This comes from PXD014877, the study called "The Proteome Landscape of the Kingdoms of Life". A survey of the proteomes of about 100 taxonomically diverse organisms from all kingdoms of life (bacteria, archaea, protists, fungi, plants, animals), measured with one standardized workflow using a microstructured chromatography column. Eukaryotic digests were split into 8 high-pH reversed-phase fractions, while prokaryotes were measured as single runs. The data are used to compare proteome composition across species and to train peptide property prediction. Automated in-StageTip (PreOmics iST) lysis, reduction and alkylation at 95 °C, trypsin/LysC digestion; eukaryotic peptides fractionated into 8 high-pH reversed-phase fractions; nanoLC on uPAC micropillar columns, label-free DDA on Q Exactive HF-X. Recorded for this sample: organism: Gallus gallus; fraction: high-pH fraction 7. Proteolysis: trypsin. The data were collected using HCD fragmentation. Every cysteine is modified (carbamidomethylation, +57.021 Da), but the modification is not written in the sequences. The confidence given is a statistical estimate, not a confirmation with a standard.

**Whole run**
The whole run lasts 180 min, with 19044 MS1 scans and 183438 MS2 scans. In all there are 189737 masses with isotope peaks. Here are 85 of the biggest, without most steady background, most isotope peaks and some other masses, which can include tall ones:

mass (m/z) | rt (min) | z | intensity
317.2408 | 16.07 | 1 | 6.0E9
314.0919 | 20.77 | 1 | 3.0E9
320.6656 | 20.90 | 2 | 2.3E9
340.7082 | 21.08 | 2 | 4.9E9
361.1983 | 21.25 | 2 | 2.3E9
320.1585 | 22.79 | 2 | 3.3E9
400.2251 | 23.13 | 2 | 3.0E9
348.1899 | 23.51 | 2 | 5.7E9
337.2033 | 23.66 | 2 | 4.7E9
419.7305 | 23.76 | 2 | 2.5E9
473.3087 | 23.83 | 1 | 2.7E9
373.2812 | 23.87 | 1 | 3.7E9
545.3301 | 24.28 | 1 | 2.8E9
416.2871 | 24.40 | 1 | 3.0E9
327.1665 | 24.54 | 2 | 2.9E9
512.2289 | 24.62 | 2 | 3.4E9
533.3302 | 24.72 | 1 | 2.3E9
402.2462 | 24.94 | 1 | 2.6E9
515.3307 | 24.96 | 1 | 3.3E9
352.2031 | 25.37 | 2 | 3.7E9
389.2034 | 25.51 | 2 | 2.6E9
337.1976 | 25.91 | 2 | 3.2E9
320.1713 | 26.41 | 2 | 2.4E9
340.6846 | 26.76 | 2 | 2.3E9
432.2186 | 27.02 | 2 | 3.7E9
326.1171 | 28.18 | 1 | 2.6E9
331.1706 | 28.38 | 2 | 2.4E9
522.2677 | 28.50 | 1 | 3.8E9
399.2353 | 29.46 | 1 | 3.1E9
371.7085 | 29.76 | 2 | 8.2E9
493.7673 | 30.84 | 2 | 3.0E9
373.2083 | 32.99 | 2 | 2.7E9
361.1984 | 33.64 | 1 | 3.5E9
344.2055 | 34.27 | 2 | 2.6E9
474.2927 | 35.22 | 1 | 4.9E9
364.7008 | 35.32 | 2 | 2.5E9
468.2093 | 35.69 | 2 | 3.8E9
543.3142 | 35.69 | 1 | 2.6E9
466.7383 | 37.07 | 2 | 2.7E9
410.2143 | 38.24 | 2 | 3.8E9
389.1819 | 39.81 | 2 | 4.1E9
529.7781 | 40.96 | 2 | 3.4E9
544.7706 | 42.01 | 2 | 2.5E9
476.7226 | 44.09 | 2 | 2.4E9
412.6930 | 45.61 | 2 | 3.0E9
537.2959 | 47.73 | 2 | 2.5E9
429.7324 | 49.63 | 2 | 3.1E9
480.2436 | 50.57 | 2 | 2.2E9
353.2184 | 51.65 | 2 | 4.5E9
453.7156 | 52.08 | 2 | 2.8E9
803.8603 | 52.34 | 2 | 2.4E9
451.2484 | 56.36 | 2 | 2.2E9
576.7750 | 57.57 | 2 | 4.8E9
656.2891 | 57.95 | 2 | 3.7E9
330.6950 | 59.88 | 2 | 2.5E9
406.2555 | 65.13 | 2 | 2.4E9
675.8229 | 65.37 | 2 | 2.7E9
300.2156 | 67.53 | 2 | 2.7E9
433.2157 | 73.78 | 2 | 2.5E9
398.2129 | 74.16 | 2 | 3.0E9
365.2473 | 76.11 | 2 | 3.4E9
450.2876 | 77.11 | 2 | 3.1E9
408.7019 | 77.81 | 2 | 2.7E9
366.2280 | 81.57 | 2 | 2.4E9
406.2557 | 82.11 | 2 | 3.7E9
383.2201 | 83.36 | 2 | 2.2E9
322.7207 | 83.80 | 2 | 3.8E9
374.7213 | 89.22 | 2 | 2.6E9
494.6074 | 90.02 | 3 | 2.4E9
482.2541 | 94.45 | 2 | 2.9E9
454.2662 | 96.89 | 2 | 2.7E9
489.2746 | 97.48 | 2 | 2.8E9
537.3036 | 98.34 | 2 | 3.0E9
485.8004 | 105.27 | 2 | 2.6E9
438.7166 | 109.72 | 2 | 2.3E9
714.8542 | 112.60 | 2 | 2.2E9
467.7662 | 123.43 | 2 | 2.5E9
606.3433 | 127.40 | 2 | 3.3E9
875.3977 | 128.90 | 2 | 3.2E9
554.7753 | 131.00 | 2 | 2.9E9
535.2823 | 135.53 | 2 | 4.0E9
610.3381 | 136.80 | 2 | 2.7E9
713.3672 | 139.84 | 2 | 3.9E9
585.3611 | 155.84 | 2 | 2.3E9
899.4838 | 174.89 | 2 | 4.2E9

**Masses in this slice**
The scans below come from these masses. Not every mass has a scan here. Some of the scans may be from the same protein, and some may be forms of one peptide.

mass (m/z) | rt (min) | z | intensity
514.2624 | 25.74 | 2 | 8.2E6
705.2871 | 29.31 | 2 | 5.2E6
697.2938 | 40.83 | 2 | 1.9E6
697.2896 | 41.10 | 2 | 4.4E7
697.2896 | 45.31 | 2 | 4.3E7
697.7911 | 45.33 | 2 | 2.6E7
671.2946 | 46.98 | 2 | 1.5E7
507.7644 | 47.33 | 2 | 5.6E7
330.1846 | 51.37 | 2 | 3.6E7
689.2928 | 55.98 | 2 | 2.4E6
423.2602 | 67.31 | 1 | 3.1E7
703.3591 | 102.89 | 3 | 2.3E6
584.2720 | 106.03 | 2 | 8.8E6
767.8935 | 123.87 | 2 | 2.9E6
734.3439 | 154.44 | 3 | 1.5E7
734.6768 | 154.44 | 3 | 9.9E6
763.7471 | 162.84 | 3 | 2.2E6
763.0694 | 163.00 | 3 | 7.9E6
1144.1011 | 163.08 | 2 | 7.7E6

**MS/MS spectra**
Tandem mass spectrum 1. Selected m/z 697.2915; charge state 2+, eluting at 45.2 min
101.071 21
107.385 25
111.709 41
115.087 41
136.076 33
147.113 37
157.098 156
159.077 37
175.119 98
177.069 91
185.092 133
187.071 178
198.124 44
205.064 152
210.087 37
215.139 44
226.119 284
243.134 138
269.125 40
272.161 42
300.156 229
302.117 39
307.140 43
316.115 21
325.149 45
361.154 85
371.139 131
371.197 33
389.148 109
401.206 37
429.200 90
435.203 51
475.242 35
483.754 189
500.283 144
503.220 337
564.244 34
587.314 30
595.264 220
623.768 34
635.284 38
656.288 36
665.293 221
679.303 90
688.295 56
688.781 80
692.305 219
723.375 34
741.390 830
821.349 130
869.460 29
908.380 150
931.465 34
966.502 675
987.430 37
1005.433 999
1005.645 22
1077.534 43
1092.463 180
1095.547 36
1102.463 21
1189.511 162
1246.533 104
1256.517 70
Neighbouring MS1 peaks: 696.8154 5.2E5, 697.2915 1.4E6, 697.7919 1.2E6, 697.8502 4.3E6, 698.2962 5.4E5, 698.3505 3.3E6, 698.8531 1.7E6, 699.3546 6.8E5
Peptide call: M[Oxidation]GPSPSEGAEMER [99%]
From: LIM and SH3 domain protein 1 (LASP1, A0A8V1AAK7)
Interpreted peaks: 175.119 y1; 435.203 y3; 564.244 y4; 635.284 y5; 692.305 y6; 821.349 y7; 908.380 y8; 1005.433 y9; 503.220 y9^2; 1092.463 y10; 1189.511 y11; 595.264 y11^2; 1246.533 y12; 623.768 y12^2; 205.064 b2; 302.117 b3; 389.148 b4; 987.430 y9-18; 325.149 b4-64; 371.139 b4-18; 177.069 a2; 361.154 a4; 665.293 parent-64^2; 688.295 parent-18^2; 688.781 parent-17^2; 157.098 internal-PS-28; 159.077 internal-EG-28; 185.092 internal-PS; 187.071 internal-EG

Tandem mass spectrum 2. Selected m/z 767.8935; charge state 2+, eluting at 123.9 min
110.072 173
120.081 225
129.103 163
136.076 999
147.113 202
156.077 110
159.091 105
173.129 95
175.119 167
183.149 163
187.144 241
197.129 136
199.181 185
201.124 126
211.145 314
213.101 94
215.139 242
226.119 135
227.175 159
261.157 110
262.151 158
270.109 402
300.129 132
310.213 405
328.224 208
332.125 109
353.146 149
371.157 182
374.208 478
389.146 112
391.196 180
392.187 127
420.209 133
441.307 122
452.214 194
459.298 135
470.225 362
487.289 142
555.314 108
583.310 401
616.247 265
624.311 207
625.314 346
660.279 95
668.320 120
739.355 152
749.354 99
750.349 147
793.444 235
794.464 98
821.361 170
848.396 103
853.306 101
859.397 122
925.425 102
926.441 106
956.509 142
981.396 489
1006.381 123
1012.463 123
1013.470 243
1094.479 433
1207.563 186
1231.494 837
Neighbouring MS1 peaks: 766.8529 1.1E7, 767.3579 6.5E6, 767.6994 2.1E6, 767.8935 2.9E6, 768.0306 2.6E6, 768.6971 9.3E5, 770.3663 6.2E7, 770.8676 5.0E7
Peptide call: LTLLLCTNADGSEK [99%]
From: HTH CENPB-type domain-containing protein (LOC107052490, A0A8V1ADK7)
Interpreted peaks: 147.113 y1; 420.209 y4; 821.361 y8; 981.396 y9; 1094.479 y10; 1207.563 y11; 215.139 b2; 328.224 b3; 441.307 b4; 129.103 y1-18; 197.129 b2-18; 310.213 b3-18; 187.144 a2

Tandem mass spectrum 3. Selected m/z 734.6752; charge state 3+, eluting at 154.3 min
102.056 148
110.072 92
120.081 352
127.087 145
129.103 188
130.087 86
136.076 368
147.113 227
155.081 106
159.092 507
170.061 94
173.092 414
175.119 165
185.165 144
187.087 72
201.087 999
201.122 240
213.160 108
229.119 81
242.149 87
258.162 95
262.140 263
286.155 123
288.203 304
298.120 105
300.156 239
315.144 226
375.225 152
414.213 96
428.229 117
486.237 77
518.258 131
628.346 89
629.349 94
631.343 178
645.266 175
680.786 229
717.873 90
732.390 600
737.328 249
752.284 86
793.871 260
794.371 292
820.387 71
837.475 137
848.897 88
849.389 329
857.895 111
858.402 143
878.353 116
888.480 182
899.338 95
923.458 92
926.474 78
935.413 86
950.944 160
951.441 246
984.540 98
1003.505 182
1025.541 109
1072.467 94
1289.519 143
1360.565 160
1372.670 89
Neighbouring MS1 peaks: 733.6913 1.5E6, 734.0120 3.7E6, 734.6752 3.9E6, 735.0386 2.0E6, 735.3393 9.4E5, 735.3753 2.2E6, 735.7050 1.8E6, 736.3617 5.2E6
Peptide call: AEVWQLLAGCHDNEAMLDK as its M+2 isotope [80%]; or AEVWQ[Deamidated]LLAGCHDNEAMLDK as its M+1 isotope [10%]
Deamidation and a 13C precursor both add about 1 Da.
From: Rab GTPase-activating protein 1-like (RABGAP1L, Q5ZJ17)
Interpreted peaks, assuming the first: 147.113 y1; 262.140 y2; 375.225 y3; 820.387 y7; 935.413 y8; 1072.467 y9; 1289.519 y11; 645.266 y11^2; 1360.565 y12; 680.786 y12^2; 737.328 y13^2; 793.871 y14^2; 857.895 y15^2; 950.944 y16^2; 201.087 b2; 300.156 b3; 486.237 b4; 129.103 y1-18; 130.087 y1-17; 848.897 y15-18^2; 849.389 y15-17^2; 173.092 a2; 201.122 internal-EV-28; 229.119 internal-EV; 242.149 internal-QL; 258.162 internal-VW-28; 286.155 internal-VW; 315.144 internal-WQ; 414.213 internal-VWQ; 428.229 internal-WQL; 102.056 imm. E; 110.072 imm. H; 159.092 imm. W; 794.371 y14^2 13C; 858.402 y15^2 13C; 951.441 y16^2 13C

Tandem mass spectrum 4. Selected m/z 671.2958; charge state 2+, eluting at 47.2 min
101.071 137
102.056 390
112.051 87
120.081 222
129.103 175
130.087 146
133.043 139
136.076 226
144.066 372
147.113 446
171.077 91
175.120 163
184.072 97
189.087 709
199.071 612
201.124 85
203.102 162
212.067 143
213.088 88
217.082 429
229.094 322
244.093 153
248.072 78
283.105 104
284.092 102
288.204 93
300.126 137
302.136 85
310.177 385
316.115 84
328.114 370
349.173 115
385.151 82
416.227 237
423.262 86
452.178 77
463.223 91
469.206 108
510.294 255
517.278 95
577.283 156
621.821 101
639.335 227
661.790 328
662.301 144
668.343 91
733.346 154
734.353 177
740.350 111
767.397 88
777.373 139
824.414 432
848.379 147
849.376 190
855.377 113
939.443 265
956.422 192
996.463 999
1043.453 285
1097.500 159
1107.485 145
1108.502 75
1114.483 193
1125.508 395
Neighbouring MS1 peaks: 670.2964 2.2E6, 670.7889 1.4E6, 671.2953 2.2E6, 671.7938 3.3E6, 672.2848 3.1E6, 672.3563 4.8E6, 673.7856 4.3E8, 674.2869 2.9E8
Peptide call: DTEGDGQESLYK [99%]
From: Rab GTPase-activating protein 1-like (RABGAP1L, Q5ZJ17)
Interpreted peaks: 147.113 y1; 310.177 y2; 423.262 y3; 510.294 y4; 639.335 y5; 767.397 y6; 824.414 y7; 939.443 y8; 996.463 y9; 1125.508 y10; 217.082 b2; 129.103 y1-18; 130.087 y1-17; 199.071 b2-18; 328.114 b3-18; 189.087 a2; 201.124 internal-SL; 101.071 imm. Q; 102.056 imm. E; 136.076 imm. Y
Likely co-fragmented peptide: NNASTDYDLSDK [z=2] - 229.094 b2; 349.173 y3; 577.283 y5; 740.350 y6; 855.377 y7; 956.422 y8; 1043.453 y9

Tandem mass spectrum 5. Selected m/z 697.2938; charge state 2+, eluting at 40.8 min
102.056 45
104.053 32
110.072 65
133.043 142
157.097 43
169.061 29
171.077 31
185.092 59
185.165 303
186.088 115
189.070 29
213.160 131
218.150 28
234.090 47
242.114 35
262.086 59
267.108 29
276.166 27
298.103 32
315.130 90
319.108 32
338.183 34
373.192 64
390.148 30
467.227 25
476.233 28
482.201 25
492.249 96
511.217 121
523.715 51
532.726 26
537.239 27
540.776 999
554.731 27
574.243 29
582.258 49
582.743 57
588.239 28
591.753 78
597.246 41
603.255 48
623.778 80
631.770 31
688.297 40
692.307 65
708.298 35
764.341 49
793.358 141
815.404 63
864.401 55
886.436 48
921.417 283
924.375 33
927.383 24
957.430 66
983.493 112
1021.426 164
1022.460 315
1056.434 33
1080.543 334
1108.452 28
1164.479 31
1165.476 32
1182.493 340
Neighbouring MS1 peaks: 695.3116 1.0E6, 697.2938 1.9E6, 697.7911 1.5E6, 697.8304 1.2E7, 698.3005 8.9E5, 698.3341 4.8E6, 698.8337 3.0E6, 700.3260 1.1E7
Peptide call: MGPSPSEGAEM[Oxidation]ER [90%]
From: LIM and SH3 domain protein 1 (LASP1, A0A8V1AAK7)
Interpreted peaks: 708.298 y6; 924.375 y8; 1021.426 y9; 511.217 y9^2; 1108.452 y10; 554.731 y10^2; 603.255 y11^2; 631.770 y12^2; 189.070 b2; 957.430 y9-64; 102.056 imm. E; 104.053 imm. M

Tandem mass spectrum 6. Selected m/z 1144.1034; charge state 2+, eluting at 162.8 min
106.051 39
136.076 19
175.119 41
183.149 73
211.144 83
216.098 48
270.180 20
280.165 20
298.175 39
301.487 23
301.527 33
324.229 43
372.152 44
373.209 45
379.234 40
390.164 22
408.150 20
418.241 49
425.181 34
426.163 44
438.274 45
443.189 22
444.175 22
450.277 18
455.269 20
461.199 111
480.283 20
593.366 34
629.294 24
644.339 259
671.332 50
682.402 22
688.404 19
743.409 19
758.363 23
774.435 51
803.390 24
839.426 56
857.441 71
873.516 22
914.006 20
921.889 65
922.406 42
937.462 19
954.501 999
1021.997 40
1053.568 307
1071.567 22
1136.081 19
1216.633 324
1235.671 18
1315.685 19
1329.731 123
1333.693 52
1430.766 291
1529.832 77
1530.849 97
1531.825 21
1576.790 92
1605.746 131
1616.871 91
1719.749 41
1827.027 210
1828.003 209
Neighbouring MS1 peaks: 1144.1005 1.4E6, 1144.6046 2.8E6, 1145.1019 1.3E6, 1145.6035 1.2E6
Peptide call: SSSQAPLSVTLYVPNVPEGSVR [99%]
From: Rab GTPase-activating protein 1-like (RABGAP1L, Q5ZJ17)
Interpreted peaks: 175.119 y1; 418.241 y4; 644.339 y6; 743.409 y7; 954.501 y9; 1053.568 y10; 1216.633 y11; 1329.731 y12; 1529.832 y14; 1616.871 y15; 1827.027 y17; 914.006 y17^2; 390.164 b4; 461.199 b5; 671.332 b7; 758.363 b8; 857.441 b9; 1071.567 b11; 1333.693 b13; 1430.766 b14; 937.462 y9-17; 372.152 b4-18; 443.189 b5-18; 444.175 b5-17; 839.426 b9-18; 1315.685 b13-18; 183.149 internal-PL-28; 211.144 internal-PL; 216.098 internal-SQ; 280.165 internal-PLS-18; 298.175 internal-PLS; 136.076 imm. Y; 1530.849 y14 13C

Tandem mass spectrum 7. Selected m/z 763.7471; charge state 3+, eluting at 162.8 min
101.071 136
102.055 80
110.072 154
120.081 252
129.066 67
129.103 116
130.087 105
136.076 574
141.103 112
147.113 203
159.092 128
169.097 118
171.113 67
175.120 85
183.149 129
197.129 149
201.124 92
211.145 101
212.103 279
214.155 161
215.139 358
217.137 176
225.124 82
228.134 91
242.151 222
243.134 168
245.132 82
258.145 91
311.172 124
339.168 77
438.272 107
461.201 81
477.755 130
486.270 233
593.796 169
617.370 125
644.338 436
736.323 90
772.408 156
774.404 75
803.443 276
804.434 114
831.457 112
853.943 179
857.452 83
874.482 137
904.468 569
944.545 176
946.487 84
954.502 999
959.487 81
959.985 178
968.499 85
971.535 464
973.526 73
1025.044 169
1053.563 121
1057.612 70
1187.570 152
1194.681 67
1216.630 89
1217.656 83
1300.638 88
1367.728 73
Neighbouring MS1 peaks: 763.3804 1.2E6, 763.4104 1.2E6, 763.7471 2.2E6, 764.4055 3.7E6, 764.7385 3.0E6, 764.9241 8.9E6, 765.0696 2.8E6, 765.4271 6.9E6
Peptide call: SSSQAPLSVTLYVPNVPEGSVR as its M+2 isotope [90%]
From: Rab GTPase-activating protein 1-like (RABGAP1L, Q5ZJ17)
Interpreted peaks: 175.120 y1; 644.338 y6; 954.502 y9; 477.755 y9^2; 1053.563 y10; 1216.630 y11; 461.201 b5; 311.172 internal-VPN; 101.071 imm. Q; 102.055 imm. E; 136.076 imm. Y
Likely co-fragmented peptide: QLNIEVHSPADLPAWGNSIVK [z=3] - 147.113 y1; 242.151 b2; 803.443 y7; 874.482 y8; 971.535 y9; 1367.728 y13

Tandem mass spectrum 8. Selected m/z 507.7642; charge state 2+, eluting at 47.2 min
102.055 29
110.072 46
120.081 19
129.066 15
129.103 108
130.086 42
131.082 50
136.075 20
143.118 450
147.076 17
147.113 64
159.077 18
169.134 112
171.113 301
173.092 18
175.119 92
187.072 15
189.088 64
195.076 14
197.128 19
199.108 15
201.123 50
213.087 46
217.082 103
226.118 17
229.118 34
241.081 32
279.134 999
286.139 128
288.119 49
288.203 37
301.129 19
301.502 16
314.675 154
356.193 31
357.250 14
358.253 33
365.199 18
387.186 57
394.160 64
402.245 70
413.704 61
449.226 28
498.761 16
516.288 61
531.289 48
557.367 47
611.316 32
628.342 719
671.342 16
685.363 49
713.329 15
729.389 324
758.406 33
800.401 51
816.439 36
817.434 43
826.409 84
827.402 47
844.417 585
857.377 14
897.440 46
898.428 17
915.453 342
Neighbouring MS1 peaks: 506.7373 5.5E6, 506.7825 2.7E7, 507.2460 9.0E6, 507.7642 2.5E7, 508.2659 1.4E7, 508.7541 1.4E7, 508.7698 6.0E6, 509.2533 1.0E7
Peptide call: VADTPENLR [99%]
From: LIM and SH3 domain protein 1 (LASP1, A0A8V1AAK7) (or a close relative)
Interpreted peaks: 175.119 y1; 288.203 y2; 402.245 y3; 531.289 y4; 628.342 y5; 314.675 y5^2; 729.389 y6; 365.199 y6^2; 844.417 y7; 915.453 y8; 171.113 b2; 286.139 b3; 387.186 b4; 611.316 y5-17; 356.193 y6-18^2; 826.409 y7-18; 413.704 y7-18^2; 897.440 y8-18; 898.428 y8-17; 449.226 y8-18^2; 143.118 a2; 498.761 parent-18^2; 159.077 internal-AD-28; 187.072 internal-AD; 189.088 internal-DT-28; 199.108 internal-TP; 217.082 internal-DT; 288.119 internal-ADT; 102.055 imm. E

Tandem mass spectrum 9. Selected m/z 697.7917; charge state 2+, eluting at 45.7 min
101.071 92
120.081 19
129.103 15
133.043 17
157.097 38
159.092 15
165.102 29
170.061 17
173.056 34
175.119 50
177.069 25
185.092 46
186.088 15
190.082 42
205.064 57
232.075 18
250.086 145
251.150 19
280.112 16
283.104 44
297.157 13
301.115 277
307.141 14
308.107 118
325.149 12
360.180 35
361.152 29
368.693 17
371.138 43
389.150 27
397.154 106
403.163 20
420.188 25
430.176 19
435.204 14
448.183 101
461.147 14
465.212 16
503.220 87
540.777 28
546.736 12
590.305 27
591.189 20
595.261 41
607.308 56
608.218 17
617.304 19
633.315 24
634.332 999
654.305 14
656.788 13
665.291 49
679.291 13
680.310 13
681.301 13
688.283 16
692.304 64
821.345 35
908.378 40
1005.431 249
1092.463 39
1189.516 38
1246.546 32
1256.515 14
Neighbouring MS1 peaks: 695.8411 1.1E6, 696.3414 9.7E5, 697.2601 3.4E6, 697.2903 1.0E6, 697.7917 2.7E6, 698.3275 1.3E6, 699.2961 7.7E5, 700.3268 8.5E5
Peptide call: M[Oxidation]GPSPSEGAEMER as its M+1 isotope [99%]
From: LIM and SH3 domain protein 1 (LASP1, A0A8V1AAK7)
Interpreted peaks: 175.119 y1; 435.204 y3; 692.304 y6; 821.345 y7; 908.378 y8; 1005.431 y9; 503.220 y9^2; 1092.463 y10; 546.736 y10^2; 1189.516 y11; 595.261 y11^2; 1246.546 y12; 205.064 b2; 389.150 b4; 325.149 b4-64; 371.138 b4-18; 177.069 a2; 361.152 a4; 665.291 parent-64^2; 688.283 parent-18^2

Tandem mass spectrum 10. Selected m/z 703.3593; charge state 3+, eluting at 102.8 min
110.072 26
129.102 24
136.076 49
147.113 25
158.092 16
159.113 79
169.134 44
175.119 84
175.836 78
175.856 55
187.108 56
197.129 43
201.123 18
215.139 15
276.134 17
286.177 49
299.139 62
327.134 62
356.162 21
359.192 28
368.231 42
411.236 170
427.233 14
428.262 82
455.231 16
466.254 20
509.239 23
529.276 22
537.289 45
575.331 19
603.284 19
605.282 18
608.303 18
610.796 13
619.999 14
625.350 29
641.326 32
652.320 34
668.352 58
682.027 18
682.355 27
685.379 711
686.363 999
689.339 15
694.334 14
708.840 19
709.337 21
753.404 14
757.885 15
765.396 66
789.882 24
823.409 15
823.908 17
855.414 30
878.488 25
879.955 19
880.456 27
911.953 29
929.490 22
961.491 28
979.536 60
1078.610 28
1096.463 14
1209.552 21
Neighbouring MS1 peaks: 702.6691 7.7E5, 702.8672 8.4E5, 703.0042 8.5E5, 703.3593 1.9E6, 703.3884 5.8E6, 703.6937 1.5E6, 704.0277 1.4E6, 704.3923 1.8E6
Peptide call: unknown
A peptide near this m/z would explain some peaks: YYVTIIDAPGHR [z=2] - 175.119 y1; 327.134 b2; 466.254 y4; 537.289 y5; 652.320 y6; 765.396 y7; 878.488 y8; 979.536 y9

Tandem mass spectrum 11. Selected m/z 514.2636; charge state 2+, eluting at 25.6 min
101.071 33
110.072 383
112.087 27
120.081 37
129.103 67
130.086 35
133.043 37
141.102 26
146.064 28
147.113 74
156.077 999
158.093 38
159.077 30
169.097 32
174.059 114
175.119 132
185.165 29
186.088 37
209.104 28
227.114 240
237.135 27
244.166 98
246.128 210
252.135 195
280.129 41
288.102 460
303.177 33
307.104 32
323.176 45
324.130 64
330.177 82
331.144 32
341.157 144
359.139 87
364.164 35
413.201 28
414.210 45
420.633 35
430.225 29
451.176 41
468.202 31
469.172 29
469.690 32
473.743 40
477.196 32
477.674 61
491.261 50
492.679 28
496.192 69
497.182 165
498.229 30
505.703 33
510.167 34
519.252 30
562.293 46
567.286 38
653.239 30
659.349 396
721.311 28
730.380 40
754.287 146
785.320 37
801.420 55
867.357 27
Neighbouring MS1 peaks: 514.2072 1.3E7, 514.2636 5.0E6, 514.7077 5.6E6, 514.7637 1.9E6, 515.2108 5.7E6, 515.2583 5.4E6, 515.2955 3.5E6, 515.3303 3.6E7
Peptide call: EPAAPASTQR [99%]
From: LIM and SH3 domain protein 1 (LASP1, A0A8V1AAK7)
Interpreted peaks: 175.119 y1; 303.177 y2; 491.261 y4; 562.293 y5; 659.349 y6; 330.177 y6^2; 730.380 y7; 801.420 y8; 158.093 y1-17; 280.129 b3-18; 519.252 b6-18; 101.071 imm. Q; 112.087 imm. R-17

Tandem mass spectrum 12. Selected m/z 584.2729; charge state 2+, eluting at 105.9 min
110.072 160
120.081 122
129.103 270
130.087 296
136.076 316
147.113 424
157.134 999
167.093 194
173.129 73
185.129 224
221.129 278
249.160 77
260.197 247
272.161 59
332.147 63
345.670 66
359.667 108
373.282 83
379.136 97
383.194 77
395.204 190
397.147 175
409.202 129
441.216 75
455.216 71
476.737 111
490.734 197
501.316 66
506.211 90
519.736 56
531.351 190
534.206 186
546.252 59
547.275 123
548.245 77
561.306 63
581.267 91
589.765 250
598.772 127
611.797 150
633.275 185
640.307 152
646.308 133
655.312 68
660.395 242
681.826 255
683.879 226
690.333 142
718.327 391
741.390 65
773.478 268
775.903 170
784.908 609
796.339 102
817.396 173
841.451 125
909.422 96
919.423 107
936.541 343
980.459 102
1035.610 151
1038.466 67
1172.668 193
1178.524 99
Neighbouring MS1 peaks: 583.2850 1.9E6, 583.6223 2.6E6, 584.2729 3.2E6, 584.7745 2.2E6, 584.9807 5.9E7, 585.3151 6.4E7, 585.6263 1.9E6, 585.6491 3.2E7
Peptide call: TFTETFYMK [45%]; or something unlisted [55%]
From: Rab GTPase-activating protein 1-like (RABGAP1L, Q5ZJ17), if the peptide is right
Interpreted peaks: 147.113 y1; 441.216 y3; 919.423 y7; 129.103 y1-18; 130.087 y1-17; 221.129 a2; 120.081 imm. F; 136.076 imm. Y

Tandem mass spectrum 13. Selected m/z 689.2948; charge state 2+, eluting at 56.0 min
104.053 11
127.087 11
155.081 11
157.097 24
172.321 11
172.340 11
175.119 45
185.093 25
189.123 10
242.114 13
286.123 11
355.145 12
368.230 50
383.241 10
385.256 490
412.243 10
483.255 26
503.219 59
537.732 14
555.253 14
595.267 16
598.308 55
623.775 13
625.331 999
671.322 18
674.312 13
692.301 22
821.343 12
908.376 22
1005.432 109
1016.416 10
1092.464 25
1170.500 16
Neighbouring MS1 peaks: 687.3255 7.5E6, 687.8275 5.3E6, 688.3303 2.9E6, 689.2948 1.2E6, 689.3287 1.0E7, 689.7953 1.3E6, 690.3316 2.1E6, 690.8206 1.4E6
Against scan 1, this peptide measures about 15.99 Da lighter. Recurring here: that scan's y6, y7, y8, y9, y9^2, y10, y11^2 and y12^2. Moved by the same mass: scan 1's b3 to 286.123.
Peptide call: MGPSPSEGAEMER [99%]
From: LIM and SH3 domain protein 1 (LASP1, A0A8V1AAK7)
Interpreted peaks: 175.119 y1; 692.301 y6; 821.343 y7; 908.376 y8; 1005.432 y9; 503.219 y9^2; 1092.464 y10; 595.267 y11^2; 623.775 y12^2; 286.123 b3; 537.732 y10-18^2; 355.145 b4-18; 104.053 imm. M

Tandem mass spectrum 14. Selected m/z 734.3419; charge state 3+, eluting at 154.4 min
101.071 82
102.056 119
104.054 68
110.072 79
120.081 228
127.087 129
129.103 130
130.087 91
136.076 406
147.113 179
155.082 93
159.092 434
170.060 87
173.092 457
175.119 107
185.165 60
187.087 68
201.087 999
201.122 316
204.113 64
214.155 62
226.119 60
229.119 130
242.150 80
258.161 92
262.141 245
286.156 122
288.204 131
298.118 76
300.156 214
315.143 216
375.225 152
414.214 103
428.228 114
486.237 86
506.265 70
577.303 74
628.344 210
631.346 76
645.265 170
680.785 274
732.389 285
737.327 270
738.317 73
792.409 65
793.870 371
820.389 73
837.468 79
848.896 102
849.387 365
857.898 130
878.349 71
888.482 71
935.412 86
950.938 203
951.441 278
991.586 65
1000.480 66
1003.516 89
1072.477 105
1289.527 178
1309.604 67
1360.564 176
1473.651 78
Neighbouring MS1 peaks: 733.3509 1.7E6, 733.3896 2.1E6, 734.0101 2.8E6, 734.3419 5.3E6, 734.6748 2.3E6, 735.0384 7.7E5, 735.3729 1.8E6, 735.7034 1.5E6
Peptide call: AEVWQLLAGCHDNEAMLDK as its M+1 isotope [99%]
From: Rab GTPase-activating protein 1-like (RABGAP1L, Q5ZJ17)
Interpreted peaks: 147.113 y1; 262.141 y2; 375.225 y3; 506.265 y4; 577.303 y5; 820.389 y7; 935.412 y8; 1072.477 y9; 1289.527 y11; 645.265 y11^2; 1360.564 y12; 680.785 y12^2; 1473.651 y13; 737.327 y13^2; 793.870 y14^2; 857.898 y15^2; 950.938 y16^2; 1000.480 y17^2; 201.087 b2; 300.156 b3; 486.237 b4; 129.103 y1-18; 130.087 y1-17; 848.896 y15-18^2; 849.387 y15-17^2; 173.092 a2; 201.122 internal-EV-28; 214.155 internal-QL-28; 229.119 internal-EV; 242.150 internal-QL; 258.161 internal-VW-28; 286.156 internal-VW; 414.214 internal-VWQ; 428.228 internal-WQL; 101.071 imm. Q; 102.056 imm. E; 104.054 imm. M; 110.072 imm. H; 159.092 imm. W; 951.441 y16^2 13C

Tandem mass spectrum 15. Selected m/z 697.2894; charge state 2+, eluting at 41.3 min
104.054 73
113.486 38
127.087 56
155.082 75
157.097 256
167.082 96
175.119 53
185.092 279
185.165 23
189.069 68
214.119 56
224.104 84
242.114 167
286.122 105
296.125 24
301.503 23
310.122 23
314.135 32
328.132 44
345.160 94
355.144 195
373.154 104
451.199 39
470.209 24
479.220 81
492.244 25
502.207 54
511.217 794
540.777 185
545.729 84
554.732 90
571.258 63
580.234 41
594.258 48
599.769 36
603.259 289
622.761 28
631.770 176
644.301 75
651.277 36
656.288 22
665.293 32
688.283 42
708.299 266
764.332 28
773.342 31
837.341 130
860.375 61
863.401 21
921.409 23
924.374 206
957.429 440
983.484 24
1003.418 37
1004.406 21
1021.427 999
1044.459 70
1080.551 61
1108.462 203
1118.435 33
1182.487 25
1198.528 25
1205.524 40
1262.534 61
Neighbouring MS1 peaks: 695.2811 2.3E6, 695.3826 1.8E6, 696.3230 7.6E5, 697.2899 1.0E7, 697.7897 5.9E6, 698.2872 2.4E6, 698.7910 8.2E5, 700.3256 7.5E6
The same precursor as scan 5. Recurring here: scan 5's y6, y8, y9, y9^2, y10, y10^2, y11^2 and y12^2.
Peptide call: MGPSPSEGAEM[Oxidation]ER [99%]
From: LIM and SH3 domain protein 1 (LASP1, A0A8V1AAK7)
Interpreted peaks: 175.119 y1; 451.199 y3; 651.277 y5; 708.299 y6; 837.341 y7; 924.374 y8; 1021.427 y9; 511.217 y9^2; 1108.462 y10; 554.732 y10^2; 603.259 y11^2; 1262.534 y12; 631.770 y12^2; 189.069 b2; 286.122 b3; 373.154 b4; 470.209 b5; 644.301 y6-64; 773.342 y7-64; 860.375 y8-64; 957.429 y9-64; 1003.418 y9-18; 1004.406 y9-17; 479.220 y9-64^2; 502.207 y9-18^2; 1044.459 y10-64; 545.729 y10-18^2; 571.258 y11-64^2; 594.258 y11-18^2; 1198.528 y12-64; 599.769 y12-64^2; 622.761 y12-18^2; 355.144 b4-18; 345.160 a4; 665.293 parent-64^2; 688.283 parent-18^2; 127.087 internal-GP-28; 155.082 internal-GP; 157.097 internal-PS-28; 167.082 internal-PS-18; 185.092 internal-PS; 224.104 internal-GPS-18; 242.114 internal-GPS; 296.125 internal-PSE-18; 314.135 internal-PSE; 104.054 imm. M

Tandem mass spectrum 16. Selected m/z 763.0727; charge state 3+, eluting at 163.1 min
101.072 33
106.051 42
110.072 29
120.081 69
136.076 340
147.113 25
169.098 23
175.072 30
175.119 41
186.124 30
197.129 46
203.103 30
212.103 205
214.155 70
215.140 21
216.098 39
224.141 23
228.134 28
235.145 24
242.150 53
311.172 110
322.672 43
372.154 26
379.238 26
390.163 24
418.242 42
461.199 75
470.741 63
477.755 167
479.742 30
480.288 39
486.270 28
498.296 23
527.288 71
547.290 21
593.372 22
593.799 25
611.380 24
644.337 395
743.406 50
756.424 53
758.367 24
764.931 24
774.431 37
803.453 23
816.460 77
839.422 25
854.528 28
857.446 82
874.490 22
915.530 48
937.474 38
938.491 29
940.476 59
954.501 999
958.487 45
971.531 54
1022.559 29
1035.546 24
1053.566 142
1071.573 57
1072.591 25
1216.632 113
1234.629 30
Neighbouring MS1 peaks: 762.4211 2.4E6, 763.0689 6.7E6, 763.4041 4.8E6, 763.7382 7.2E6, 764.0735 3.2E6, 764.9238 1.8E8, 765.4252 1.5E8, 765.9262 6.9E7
Same neutral mass as scan 6, at another charge and at about the same time. The peaks in common include scan 6's b11, y1, y4, y6, y7, y9, y10 and y11.
Peptide call: SSSQAPLSVTLYVPNVPEGSVR [99%]
From: Rab GTPase-activating protein 1-like (RABGAP1L, Q5ZJ17)
Interpreted peaks: 175.119 y1; 418.242 y4; 547.290 y5; 644.337 y6; 322.672 y6^2; 743.406 y7; 954.501 y9; 477.755 y9^2; 1053.566 y10; 527.288 y10^2; 1216.632 y11; 175.072 b2; 390.163 b4; 461.199 b5; 758.367 b8; 857.446 b9; 958.487 b10; 1071.573 b11; 1234.629 b12; 937.474 y9-17; 372.154 b4-18; 839.422 b9-18; 940.476 b10-18; 169.098 internal-AP; 197.129 internal-VP; 212.103 internal-PN; 215.140 internal-TL; 216.098 internal-SQ; 311.172 internal-VPN; 498.296 internal-PLSVT; 611.380 internal-PLSVTL; 101.072 imm. Q; 136.076 imm. Y

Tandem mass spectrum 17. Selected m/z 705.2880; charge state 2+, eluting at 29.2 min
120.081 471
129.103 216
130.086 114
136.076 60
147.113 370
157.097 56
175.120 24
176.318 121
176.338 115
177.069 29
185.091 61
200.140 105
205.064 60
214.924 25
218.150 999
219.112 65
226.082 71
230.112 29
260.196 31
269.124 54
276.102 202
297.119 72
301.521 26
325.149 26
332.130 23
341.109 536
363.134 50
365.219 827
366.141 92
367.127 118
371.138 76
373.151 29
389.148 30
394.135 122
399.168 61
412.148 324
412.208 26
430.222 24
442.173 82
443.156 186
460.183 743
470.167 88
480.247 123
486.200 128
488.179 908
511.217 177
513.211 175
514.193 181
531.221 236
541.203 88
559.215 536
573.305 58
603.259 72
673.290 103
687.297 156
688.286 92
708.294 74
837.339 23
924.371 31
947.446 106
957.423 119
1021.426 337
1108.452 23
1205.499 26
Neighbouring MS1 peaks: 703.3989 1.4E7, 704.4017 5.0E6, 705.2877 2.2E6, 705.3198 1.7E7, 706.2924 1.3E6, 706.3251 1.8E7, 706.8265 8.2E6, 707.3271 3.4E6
Against scan 5, this peptide measures about 15.99 Da heavier. The peaks in common include that scan's y6, y8, y9, y9^2, y10 and y11^2. Shifted by that mass: scan 5's b2 to 205.064.
Peptide call: M[Oxidation]GPSPSEGAEM[Oxidation]ER [90%]
From: LIM and SH3 domain protein 1 (LASP1, A0A8V1AAK7)
Interpreted peaks: 175.120 y1; 708.294 y6; 837.339 y7; 924.371 y8; 1021.426 y9; 511.217 y9^2; 1108.452 y10; 1205.499 y11; 603.259 y11^2; 205.064 b2; 389.148 b4; 486.200 b5; 957.423 y9-64; 325.149 b4-64; 371.138 b4-18; 177.069 a2; 673.290 parent-64^2

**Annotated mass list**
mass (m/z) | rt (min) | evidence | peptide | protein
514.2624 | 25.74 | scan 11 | EPAAPASTQR | LASP1
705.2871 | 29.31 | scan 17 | M[Oxidation]GPSPSEGAEM[Oxidation]ER | LASP1
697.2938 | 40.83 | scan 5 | MGPSPSEGAEM[Oxidation]ER | LASP1
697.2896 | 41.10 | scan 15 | MGPSPSEGAEM[Oxidation]ER | LASP1
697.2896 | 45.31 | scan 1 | M[Oxidation]GPSPSEGAEMER | LASP1
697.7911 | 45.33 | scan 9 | M[Oxidation]GPSPSEGAEMER as its M+1 isotope | LASP1
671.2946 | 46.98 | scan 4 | DTEGDGQESLYK | RABGAP1L
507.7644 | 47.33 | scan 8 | VADTPENLR | LASP1 (or a close relative)
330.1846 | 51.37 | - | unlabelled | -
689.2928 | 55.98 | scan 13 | MGPSPSEGAEMER | LASP1
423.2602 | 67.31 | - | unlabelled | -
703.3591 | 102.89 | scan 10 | unlabelled | -
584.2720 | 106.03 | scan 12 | TFTETFYMK (only a guess) | RABGAP1L, if the peptide is right
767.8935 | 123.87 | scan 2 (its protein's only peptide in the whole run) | LTLLLCTNADGSEK | HTH CENPB-type domain-containing protein (A0A8V1ADK7) (rests on one peptide)
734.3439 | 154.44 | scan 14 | AEVWQLLAGCHDNEAMLDK as its M+1 isotope | RABGAP1L
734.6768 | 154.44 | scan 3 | AEVWQLLAGCHDNEAMLDK as its M+2 isotope (uncertain) | RABGAP1L
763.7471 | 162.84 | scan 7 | SSSQAPLSVTLYVPNVPEGSVR as its M+2 isotope | RABGAP1L
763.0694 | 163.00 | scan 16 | SSSQAPLSVTLYVPNVPEGSVR | RABGAP1L
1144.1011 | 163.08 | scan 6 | SSSQAPLSVTLYVPNVPEGSVR | RABGAP1L

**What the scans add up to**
- Scans 1, 5, 8, 9, 11, 13, 15 and 17: 3 peptides of LIM and SH3 domain protein 1 (LASP1, A0A8V1AAK7). These scans cover residues 65-73, 131-143 and 185-194 of its 427 residues. 1 of the peptides could also come from a close relative.
- Scans 3, 4, 6, 7, 14 and 16: 3 peptides of Rab GTPase-activating protein 1-like (RABGAP1L, Q5ZJ17). These scans cover residues 159-180, 546-564 and 595-606 of its 816 residues. Scan 12 may belong here too.